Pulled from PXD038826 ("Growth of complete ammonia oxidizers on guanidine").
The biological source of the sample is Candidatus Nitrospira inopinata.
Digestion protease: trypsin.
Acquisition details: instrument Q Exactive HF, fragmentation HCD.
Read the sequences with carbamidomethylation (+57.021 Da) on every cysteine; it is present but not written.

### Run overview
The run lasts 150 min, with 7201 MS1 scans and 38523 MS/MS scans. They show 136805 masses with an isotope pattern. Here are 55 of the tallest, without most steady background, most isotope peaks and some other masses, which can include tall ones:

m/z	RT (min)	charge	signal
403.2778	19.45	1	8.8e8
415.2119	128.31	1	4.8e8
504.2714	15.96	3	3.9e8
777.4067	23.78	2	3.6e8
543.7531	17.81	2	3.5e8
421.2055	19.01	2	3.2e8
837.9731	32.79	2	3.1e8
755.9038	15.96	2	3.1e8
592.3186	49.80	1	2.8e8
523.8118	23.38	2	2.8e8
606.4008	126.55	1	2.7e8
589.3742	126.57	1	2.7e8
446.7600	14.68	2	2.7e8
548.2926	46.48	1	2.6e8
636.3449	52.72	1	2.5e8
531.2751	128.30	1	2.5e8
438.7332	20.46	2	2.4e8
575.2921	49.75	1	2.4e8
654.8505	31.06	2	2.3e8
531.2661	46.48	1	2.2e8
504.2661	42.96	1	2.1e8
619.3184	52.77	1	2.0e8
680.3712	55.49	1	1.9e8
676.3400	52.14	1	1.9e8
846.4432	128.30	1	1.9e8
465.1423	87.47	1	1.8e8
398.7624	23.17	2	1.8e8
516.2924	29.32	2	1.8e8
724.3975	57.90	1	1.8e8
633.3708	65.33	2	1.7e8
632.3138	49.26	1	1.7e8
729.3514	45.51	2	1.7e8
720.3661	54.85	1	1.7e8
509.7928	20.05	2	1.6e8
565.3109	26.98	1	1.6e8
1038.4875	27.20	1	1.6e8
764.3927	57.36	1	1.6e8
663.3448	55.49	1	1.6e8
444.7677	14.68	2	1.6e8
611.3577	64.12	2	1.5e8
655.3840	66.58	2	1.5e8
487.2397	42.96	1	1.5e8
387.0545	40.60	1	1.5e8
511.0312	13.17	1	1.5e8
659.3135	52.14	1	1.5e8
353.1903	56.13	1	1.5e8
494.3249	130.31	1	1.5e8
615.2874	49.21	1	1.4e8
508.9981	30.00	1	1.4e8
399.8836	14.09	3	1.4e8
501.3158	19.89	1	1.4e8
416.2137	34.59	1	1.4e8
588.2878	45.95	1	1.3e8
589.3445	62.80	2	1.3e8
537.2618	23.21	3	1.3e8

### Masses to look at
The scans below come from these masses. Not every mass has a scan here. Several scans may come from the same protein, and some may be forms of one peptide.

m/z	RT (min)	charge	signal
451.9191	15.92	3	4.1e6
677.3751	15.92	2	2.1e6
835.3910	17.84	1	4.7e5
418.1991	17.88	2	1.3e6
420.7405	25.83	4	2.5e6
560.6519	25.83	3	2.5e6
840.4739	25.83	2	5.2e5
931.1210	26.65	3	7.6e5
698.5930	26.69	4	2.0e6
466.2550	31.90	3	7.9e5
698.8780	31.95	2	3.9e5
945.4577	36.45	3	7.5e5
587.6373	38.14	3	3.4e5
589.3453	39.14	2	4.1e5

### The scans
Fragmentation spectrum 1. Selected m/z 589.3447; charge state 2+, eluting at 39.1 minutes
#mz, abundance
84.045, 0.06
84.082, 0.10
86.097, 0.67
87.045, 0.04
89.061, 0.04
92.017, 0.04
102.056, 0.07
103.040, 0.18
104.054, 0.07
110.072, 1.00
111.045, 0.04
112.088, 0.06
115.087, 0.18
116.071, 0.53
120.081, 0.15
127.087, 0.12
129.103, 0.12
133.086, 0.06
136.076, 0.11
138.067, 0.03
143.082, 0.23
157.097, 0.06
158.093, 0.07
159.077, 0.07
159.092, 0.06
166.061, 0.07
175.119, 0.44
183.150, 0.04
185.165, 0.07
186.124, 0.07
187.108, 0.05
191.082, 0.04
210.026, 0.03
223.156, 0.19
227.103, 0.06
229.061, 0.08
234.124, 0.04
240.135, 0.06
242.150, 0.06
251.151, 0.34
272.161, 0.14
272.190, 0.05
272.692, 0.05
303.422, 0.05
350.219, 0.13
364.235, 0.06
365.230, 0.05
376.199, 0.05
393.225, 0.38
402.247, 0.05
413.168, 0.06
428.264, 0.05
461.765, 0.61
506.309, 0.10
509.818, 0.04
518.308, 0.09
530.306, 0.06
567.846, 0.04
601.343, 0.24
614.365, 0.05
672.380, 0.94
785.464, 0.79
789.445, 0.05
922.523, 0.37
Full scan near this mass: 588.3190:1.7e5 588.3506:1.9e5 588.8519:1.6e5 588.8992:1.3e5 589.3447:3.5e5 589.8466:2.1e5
Proposed peptides:
* (+43.01)-VIHLAAQAGVR [probable, 90%]
Fragment matches:
84.045  immonium Q-NH3
86.097  immonium L/I
110.072  immonium H
112.088  immonium R-NH3
115.087  a1
129.103  int. GV-CO
143.082  b1
157.097  int. GV
158.093  y1-NH3
175.119  y1
223.156  int. IH-CO
251.151  int. IH
364.235  int. IHL
365.230  a3
393.225  b3
402.247  y4
461.765  y9²⁺
506.309  b4
518.308  y10²⁺
530.306  y5
601.343  y6
672.380  y7
785.464  y8
922.523  y9

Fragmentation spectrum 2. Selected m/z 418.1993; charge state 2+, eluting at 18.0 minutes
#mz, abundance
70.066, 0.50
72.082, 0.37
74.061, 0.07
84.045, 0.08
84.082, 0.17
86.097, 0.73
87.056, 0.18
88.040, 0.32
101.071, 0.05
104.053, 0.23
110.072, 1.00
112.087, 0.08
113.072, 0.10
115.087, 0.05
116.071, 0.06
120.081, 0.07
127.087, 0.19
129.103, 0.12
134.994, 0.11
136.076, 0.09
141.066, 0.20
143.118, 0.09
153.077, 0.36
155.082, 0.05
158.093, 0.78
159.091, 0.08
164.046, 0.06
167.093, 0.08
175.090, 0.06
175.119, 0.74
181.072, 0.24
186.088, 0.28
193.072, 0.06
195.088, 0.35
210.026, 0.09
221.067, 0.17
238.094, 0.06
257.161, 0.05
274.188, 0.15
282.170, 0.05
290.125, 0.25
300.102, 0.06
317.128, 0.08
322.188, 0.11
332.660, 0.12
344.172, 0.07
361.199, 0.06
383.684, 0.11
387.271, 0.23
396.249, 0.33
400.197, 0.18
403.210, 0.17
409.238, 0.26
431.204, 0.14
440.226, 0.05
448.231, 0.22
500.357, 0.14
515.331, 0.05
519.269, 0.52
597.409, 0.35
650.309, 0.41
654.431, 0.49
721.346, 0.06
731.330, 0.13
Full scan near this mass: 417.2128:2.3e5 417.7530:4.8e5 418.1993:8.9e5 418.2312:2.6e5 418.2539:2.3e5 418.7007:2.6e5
Proposed peptides:
* NAMASWR [secure, 99%]
Fragment matches:
87.056  a1
104.053  immonium M
112.087  immonium R-NH3
158.093  a2
159.091  immonium W
175.119  y1
186.088  b2
300.102  b3-NH3
317.128  b3
344.172  y2-NH3
361.199  y2
431.204  y3-NH3
448.231  y3
519.269  y4
650.309  y5
721.346  y6

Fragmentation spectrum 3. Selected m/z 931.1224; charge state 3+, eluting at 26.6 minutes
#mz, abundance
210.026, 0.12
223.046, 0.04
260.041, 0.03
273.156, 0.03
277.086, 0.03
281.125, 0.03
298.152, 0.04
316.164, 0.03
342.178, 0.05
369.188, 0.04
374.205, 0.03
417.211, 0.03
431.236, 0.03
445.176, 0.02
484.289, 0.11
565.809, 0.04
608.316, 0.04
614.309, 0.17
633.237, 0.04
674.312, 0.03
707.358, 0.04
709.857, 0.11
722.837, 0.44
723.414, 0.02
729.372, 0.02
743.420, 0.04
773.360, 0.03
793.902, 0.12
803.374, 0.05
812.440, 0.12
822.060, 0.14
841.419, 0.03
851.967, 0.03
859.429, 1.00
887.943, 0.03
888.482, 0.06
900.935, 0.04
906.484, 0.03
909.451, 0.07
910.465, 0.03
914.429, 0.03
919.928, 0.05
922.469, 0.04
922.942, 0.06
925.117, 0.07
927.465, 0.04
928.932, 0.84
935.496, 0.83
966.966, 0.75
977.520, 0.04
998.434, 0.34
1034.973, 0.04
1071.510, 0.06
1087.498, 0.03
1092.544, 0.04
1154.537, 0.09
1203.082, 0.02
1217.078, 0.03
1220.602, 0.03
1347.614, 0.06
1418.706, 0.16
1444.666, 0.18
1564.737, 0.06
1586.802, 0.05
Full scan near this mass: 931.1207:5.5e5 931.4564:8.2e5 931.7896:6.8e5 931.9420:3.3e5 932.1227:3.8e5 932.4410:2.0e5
Proposed peptides:
* VLDRPAAPDPSWSGDRPDPGTSSAPSR [probable, 90%]
Fragment matches:
342.178  y3-NH3
369.188  int. DRP
484.289  b4
614.309  y12²⁺
723.414  b7
822.060  y24³⁺
841.419  y9-H2O
859.429  y9
900.935  b17-NH3²⁺
909.451  b17²⁺
919.928  y18-H2O²⁺
925.117  parent-H2O³⁺
928.932  y18²⁺
935.496  b9
966.966  b18²⁺
1034.973  y20²⁺
1071.510  y11
1154.537  y23²⁺
1217.078  b24²⁺
1564.737  b15

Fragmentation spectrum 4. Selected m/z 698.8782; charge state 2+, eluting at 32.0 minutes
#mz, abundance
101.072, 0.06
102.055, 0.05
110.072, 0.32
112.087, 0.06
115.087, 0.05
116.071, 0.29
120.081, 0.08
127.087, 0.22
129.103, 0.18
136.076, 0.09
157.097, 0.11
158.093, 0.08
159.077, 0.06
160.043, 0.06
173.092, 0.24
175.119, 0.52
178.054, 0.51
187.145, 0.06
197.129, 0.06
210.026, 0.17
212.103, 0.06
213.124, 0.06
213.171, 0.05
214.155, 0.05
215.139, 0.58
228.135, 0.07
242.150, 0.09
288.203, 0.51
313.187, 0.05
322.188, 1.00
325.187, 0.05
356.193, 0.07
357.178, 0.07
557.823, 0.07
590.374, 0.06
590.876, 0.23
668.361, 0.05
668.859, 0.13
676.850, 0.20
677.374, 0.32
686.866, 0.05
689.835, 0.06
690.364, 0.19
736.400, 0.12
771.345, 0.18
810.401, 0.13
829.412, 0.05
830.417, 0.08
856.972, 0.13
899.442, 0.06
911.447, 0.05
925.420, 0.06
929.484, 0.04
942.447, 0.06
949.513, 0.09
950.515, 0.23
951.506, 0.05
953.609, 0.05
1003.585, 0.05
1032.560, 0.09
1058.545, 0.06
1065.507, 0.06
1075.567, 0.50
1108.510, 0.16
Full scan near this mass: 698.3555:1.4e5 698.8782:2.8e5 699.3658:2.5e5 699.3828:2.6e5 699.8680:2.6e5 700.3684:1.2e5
Proposed peptides:
* (+43.01)-LAQLTPHRDFR [probable, 90%]
Fragment matches:
101.072  immonium Q
110.072  immonium H
112.087  immonium R-NH3
120.081  immonium F
129.103  a1
157.097  b1
158.093  y1-NH3
175.119  y1
228.135  b2
313.187  int. AQL
322.188  y2
356.193  b3
357.178  y5-NH3²⁺
690.364  parent-NH3²⁺
810.401  y6-NH3
911.447  y7-NH3
1058.545  b9-NH3
1075.567  b9

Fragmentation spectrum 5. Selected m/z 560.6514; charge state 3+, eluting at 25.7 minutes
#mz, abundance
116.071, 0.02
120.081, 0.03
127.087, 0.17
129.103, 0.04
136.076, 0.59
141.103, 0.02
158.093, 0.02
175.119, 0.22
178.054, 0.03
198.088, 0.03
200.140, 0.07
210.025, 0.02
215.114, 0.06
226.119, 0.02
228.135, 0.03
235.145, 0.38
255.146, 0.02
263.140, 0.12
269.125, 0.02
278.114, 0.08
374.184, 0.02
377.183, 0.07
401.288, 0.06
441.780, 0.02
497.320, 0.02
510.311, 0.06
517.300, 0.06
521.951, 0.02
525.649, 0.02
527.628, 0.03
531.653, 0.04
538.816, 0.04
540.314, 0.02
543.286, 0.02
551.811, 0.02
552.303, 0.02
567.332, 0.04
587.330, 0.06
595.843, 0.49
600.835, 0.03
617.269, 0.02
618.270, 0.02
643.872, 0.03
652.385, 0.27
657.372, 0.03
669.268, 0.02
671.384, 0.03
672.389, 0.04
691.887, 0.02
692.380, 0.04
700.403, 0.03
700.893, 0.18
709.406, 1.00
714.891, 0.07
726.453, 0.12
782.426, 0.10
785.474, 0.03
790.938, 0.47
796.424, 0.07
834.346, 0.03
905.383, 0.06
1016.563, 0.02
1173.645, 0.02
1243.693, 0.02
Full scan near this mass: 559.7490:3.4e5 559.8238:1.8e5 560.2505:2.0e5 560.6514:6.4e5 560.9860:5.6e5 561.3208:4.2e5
Proposed peptides:
* VYNIGNHRPVELLR [secure, 99%]
Fragment matches:
136.076  immonium Y
158.093  y1-NH3
175.119  y1
200.140  int. NI-CO
228.135  int. NI
235.145  a2
263.140  b2
278.114  int. YN
377.183  b3
401.288  y3
441.780  y7²⁺
510.311  y8²⁺
527.628  y13³⁺
567.332  y9²⁺
587.330  y10-NH3²⁺
595.843  y10²⁺
643.872  y11-NH3²⁺
652.385  y11²⁺
700.403  y12-H2O²⁺
700.893  y12-NH3²⁺
709.406  y12²⁺
726.453  y6
782.426  y13-NH3²⁺
790.938  y13²⁺
1173.645  y10-NH3

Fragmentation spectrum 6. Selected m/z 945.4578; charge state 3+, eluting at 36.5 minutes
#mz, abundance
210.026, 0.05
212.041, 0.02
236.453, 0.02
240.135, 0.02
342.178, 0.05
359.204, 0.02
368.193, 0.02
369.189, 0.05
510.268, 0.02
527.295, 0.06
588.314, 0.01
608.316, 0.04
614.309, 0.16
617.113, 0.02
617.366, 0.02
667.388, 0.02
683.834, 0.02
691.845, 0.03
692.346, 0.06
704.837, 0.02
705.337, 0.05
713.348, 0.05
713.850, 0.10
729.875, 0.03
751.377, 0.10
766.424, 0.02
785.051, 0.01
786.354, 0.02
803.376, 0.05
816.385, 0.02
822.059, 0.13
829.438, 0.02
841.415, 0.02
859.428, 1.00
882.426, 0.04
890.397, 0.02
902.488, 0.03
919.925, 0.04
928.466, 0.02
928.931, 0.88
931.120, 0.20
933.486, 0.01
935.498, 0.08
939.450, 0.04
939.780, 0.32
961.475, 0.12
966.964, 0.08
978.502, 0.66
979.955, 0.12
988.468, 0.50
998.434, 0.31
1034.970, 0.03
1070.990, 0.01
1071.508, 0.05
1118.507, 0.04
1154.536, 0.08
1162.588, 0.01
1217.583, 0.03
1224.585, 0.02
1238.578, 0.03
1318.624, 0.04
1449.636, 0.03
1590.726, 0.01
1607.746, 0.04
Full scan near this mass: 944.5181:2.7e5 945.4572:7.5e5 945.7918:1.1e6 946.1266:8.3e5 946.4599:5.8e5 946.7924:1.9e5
Proposed peptides:
* (+43.01)-VLDRPAAPDPSWSGDRPDPGTSSAPSR [outside chance, 35%]
Fragment matches:
240.135  int. PAA
342.178  y3-NH3
359.204  y3
369.189  int. DRP
510.268  b4-NH3
527.295  b4
614.309  y12²⁺
766.424  b7
822.059  y24³⁺
841.415  y9-H2O
859.428  y9
882.426  b16²⁺
919.925  y18-H2O²⁺
928.931  y18²⁺
939.450  parent-H2O³⁺
939.780  parent-NH3³⁺
961.475  b9-NH3
978.502  b9
979.955  b18-NH3²⁺
988.468  b18²⁺
1034.970  y20²⁺
1071.508  y11
1154.536  y23²⁺
1162.588  b11
1238.578  b24²⁺
1590.726  b15-NH3
1607.746  b15

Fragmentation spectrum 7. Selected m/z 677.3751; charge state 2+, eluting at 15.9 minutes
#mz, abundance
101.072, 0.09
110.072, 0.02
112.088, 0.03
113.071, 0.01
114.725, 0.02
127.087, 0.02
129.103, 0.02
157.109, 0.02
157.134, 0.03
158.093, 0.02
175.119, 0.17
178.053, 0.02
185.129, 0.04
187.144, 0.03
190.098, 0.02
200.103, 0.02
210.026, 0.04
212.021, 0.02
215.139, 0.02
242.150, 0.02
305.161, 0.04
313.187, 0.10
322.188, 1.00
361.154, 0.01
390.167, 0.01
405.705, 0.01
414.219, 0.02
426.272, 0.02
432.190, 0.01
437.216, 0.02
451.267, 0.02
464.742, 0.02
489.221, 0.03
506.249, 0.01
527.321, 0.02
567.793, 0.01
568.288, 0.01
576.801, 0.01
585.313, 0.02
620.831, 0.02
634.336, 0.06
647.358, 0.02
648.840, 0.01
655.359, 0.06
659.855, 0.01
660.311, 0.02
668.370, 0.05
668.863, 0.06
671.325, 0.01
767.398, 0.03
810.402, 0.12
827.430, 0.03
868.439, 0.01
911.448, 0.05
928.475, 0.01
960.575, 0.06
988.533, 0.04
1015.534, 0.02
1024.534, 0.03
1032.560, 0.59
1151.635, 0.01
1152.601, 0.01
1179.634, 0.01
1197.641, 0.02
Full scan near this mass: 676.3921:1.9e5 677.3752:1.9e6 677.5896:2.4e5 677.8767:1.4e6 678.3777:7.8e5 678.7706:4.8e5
Relative to scan 4, the neutral mass is about 43.01 Da lighter. Recurring here: that scan's y1 and y2. Moved by the same mass: scan 4's b2 to 185.129, b3 to 313.187, b9 to 1032.560.
Proposed peptides:
* LAQLTPHRDFR [secure, 99%]
Fragment matches:
101.072  immonium Q
110.072  immonium H
112.088  immonium R-NH3
157.109  y1-H2O
157.134  a2
158.093  y1-NH3
175.119  y1
185.129  b2
187.144  int. LT-CO
200.103  int. AQ
215.139  int. LT
242.150  int. QL
305.161  y2-NH3
313.187  b3
322.188  y2
405.705  y6-NH3²⁺
414.219  y6²⁺
426.272  b4
437.216  y3
464.742  y7²⁺
506.249  int. PHRD
527.321  b5
576.801  y9-NH3²⁺
585.313  y9²⁺
620.831  y10²⁺
668.370  parent-H2O²⁺
668.863  parent-NH3²⁺
810.402  y6-NH3
827.430  y6
911.448  y7-NH3
928.475  y7
1015.534  b9-NH3
1024.534  y8-NH3
1032.560  b9
1151.635  a10
1152.601  y9-NH3
1179.634  b10

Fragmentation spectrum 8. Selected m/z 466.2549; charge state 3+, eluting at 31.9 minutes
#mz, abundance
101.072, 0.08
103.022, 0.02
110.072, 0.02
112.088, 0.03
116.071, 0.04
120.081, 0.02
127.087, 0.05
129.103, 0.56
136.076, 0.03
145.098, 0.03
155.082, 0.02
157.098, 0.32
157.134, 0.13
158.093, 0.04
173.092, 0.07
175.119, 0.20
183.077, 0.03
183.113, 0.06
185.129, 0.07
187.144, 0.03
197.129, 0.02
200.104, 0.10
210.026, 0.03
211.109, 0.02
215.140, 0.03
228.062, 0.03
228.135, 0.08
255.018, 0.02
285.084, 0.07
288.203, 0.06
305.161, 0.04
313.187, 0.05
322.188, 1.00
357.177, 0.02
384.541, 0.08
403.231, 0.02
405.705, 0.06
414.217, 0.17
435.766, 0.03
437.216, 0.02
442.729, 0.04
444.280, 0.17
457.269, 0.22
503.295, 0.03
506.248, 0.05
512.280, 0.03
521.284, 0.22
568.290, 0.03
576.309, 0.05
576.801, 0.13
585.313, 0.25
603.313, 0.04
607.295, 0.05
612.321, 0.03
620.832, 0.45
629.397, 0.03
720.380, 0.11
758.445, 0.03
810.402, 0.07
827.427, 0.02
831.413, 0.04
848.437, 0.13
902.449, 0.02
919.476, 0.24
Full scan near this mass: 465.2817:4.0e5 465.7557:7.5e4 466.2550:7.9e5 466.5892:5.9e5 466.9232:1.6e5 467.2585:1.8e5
Same neutral mass as scan 4, in a different charge state and at about the same time. Shared peaks include scan 4's b1, b2, y1 and y2.
Proposed peptides:
* (+43.01)-LAQLTPHRDFR [probable, 85%]
Fragment matches:
101.072  immonium Q
110.072  immonium H
112.088  immonium R-NH3
120.081  immonium F
129.103  a1
157.098  b1
158.093  y1-NH3
175.119  y1
187.144  int. LT-CO
197.129  int. LT-H2O
200.104  int. AQ
215.140  int. LT
228.135  b2
305.161  y2-NH3
313.187  int. AQL
322.188  y2
357.177  y5-NH3²⁺
405.705  y6-NH3²⁺
414.217  y6²⁺
437.216  y3
506.248  int. PHRD
512.280  y8-H2O²⁺
521.284  y8²⁺
576.309  y9-H2O²⁺
576.801  y9-NH3²⁺
585.313  y9²⁺
603.313  b10-NH3²⁺
612.321  y10-NH3²⁺
620.832  y10²⁺
810.402  y6-NH3
827.427  y6

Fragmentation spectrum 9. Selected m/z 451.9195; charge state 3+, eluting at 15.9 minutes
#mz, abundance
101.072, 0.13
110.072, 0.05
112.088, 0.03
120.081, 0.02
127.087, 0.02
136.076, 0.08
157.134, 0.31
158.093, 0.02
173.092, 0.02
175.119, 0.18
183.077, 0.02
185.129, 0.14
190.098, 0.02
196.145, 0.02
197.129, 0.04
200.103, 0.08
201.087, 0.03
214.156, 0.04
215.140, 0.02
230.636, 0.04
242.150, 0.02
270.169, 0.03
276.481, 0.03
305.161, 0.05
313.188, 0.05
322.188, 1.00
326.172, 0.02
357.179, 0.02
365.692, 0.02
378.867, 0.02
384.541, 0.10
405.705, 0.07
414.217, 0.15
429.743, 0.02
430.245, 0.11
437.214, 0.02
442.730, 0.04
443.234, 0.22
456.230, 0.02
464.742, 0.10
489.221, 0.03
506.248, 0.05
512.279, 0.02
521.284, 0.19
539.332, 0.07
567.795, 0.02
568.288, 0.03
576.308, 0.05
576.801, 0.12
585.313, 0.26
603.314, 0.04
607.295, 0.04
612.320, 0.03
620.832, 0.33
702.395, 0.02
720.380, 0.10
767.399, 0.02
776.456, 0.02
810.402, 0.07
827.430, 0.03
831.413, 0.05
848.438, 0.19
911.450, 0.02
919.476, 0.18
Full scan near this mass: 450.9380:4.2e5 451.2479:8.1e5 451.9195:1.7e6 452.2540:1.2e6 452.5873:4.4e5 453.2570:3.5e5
The same neutral mass as scan 7, at another charge and at about the same time. Recurring here: scan 7's y1, y2, y3, y6, y6²⁺, y7²⁺, y9²⁺ and y10²⁺.
Proposed peptides:
* LAQLTPHRDFR [secure, 99%]
Fragment matches:
101.072  immonium Q
110.072  immonium H
112.088  immonium R-NH3
120.081  immonium F
157.134  a2
158.093  y1-NH3
175.119  y1
185.129  b2
197.129  int. LT-H2O
200.103  int. AQ
214.156  int. QL-CO
215.140  int. LT
242.150  int. QL
305.161  y2-NH3
313.188  b3
322.188  y2
357.179  y5-NH3²⁺
365.692  y5²⁺
405.705  y6-NH3²⁺
414.217  y6²⁺
437.214  y3
456.230  y7-NH3²⁺
464.742  y7²⁺
506.248  int. PHRD
512.279  y8-H2O²⁺
521.284  y8²⁺
576.308  y9-H2O²⁺
576.801  y9-NH3²⁺
585.313  y9²⁺
612.320  y10-NH3²⁺
620.832  y10²⁺
810.402  y6-NH3
827.430  y6
911.450  y7-NH3

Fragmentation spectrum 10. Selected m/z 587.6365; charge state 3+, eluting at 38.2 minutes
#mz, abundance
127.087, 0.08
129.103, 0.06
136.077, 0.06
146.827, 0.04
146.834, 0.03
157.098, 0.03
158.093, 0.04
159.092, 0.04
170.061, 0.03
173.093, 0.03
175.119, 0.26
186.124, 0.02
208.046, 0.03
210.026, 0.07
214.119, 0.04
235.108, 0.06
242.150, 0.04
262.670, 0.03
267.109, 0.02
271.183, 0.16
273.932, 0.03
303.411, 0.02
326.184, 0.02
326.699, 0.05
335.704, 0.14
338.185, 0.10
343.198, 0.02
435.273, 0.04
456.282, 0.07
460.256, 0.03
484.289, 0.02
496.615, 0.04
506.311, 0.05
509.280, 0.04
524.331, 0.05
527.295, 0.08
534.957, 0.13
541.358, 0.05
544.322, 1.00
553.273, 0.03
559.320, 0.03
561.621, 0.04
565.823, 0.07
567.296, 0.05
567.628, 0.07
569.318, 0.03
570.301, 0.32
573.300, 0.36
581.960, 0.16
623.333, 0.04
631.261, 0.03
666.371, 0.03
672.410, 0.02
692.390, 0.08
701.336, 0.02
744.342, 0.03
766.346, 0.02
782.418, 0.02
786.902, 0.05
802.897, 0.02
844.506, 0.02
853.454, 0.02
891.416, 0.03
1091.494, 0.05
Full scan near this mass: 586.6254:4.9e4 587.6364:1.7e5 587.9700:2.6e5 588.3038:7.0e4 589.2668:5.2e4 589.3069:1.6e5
Proposed peptides:
* (+43.01)-QGMRDLFAEEPIRR [probable, 85%]
Fragment matches:
158.093  y1-NH3
175.119  y1
262.670  y4-NH3²⁺
271.183  y4²⁺
326.699  y5-H2O²⁺
335.704  y5²⁺
509.280  y8²⁺
524.331  y4-NH3
541.358  y4
565.823  y9²⁺
581.960  parent-NH3³⁺
623.333  y10²⁺
631.261  b5
744.342  b6
782.418  y6-NH3
786.902  y13-NH3²⁺
853.454  y7-NH3
891.416  b7
1091.494  b9

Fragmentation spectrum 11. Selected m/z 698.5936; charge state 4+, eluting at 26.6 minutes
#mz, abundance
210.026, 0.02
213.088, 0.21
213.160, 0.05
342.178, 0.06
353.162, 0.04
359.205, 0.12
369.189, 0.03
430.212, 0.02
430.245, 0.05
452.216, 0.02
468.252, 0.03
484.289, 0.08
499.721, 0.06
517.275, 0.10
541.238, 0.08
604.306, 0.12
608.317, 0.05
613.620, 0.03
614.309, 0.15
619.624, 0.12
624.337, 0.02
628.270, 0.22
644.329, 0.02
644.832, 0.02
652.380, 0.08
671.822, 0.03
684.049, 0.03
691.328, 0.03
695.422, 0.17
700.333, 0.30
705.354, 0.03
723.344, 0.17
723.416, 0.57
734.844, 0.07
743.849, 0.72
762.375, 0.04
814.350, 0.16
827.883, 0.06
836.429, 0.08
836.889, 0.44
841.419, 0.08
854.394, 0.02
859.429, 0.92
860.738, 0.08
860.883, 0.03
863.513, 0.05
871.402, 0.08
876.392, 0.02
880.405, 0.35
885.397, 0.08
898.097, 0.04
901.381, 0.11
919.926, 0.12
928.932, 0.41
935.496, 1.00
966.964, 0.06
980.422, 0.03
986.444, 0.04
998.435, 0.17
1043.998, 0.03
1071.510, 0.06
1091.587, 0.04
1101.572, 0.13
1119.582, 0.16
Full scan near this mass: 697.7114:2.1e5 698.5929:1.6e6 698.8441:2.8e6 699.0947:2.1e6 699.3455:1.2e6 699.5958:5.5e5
Same neutral mass as scan 3, in a different charge state and at about the same time. Recurring here: scan 3's b4, b7, b9, b18²⁺, y9, y11, y12²⁺ and y18²⁺.
Proposed peptides:
* VLDRPAAPDPSWSGDRPDPGTSSAPSR [secure, 99%]
Fragment matches:
213.088  int. PD
213.160  b2
342.178  y3-NH3
359.205  y3
369.189  int. DRP
430.245  y4
452.216  int. PAAPD
468.252  b9²⁺
484.289  b4
517.275  y5
604.306  y6
614.309  y12²⁺
619.624  y18³⁺
644.329  b12-H2O²⁺
644.832  b12-H2O²⁺ M+1
652.380  b6
671.822  y13²⁺
691.328  y14-H2O²⁺
695.422  a7
700.333  y14²⁺
705.354  y7
723.416  b7
734.844  y15-H2O²⁺
743.849  y15²⁺
762.375  y8
827.883  y16-H2O²⁺
836.889  y16²⁺
841.419  y9-H2O
859.429  y9
871.402  y17-H2O²⁺
880.405  y17²⁺
898.097  y26³⁺
919.926  y18-H2O²⁺
928.932  y18²⁺
935.496  b9
966.964  b18²⁺
986.444  y19²⁺
1043.998  b20²⁺
1071.510  y11
1091.587  a11
1101.572  b11-H2O
1119.582  b11

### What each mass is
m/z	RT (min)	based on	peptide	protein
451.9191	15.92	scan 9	LAQLTPHRDFR	Uncharacterized 37.6 kDa protein in cld 5'region (A0A0S4KQA8)
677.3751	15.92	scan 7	LAQLTPHRDFR	Uncharacterized 37.6 kDa protein in cld 5'region (A0A0S4KQA8)
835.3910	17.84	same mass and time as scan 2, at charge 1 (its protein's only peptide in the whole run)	NAMASWR	purB (rests on one peptide)
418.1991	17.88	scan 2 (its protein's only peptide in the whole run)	NAMASWR	purB (rests on one peptide)
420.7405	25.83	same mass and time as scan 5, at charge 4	VYNIGNHRPVELLR	Uncharacterized 37.6 kDa protein in cld 5'region (A0A0S4KQA8)
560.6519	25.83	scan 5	VYNIGNHRPVELLR	Uncharacterized 37.6 kDa protein in cld 5'region (A0A0S4KQA8)
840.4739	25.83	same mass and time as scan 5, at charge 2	VYNIGNHRPVELLR	Uncharacterized 37.6 kDa protein in cld 5'region (A0A0S4KQA8)
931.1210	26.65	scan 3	VLDRPAAPDPSWSGDRPDPGTSSAPSR	Uncharacterized 37.6 kDa protein in cld 5'region (A0A0S4KQA8)
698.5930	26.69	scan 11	VLDRPAAPDPSWSGDRPDPGTSSAPSR	Uncharacterized 37.6 kDa protein in cld 5'region (A0A0S4KQA8)
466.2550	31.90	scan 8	(+43.01)-LAQLTPHRDFR	Uncharacterized 37.6 kDa protein in cld 5'region (A0A0S4KQA8)
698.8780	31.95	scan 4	(+43.01)-LAQLTPHRDFR	Uncharacterized 37.6 kDa protein in cld 5'region (A0A0S4KQA8)
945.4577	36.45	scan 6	(+43.01)-VLDRPAAPDPSWSGDRPDPGTSSAPSR (only a guess)	Uncharacterized 37.6 kDa protein in cld 5'region (A0A0S4KQA8), if the peptide is right
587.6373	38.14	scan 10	(+43.01)-QGMRDLFAEEPIRR	Uncharacterized 37.6 kDa protein in cld 5'region (A0A0S4KQA8)
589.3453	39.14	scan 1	(+43.01)-VIHLAAQAGVR	Uncharacterized 37.6 kDa protein in cld 5'region (A0A0S4KQA8)

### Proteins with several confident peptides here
- Scans 1, 3, 4, 5, 7, 8, 9, 10 and 11: 5 peptides of Uncharacterized 37.6 kDa protein in cld 5'region (NITINOP_1650, A0A0S4KQA8, Candidatus Nitrospira). These scans cover residues 51-61, 71-95 and 236-276 of its 340 residues. Scan 6 may belong here too.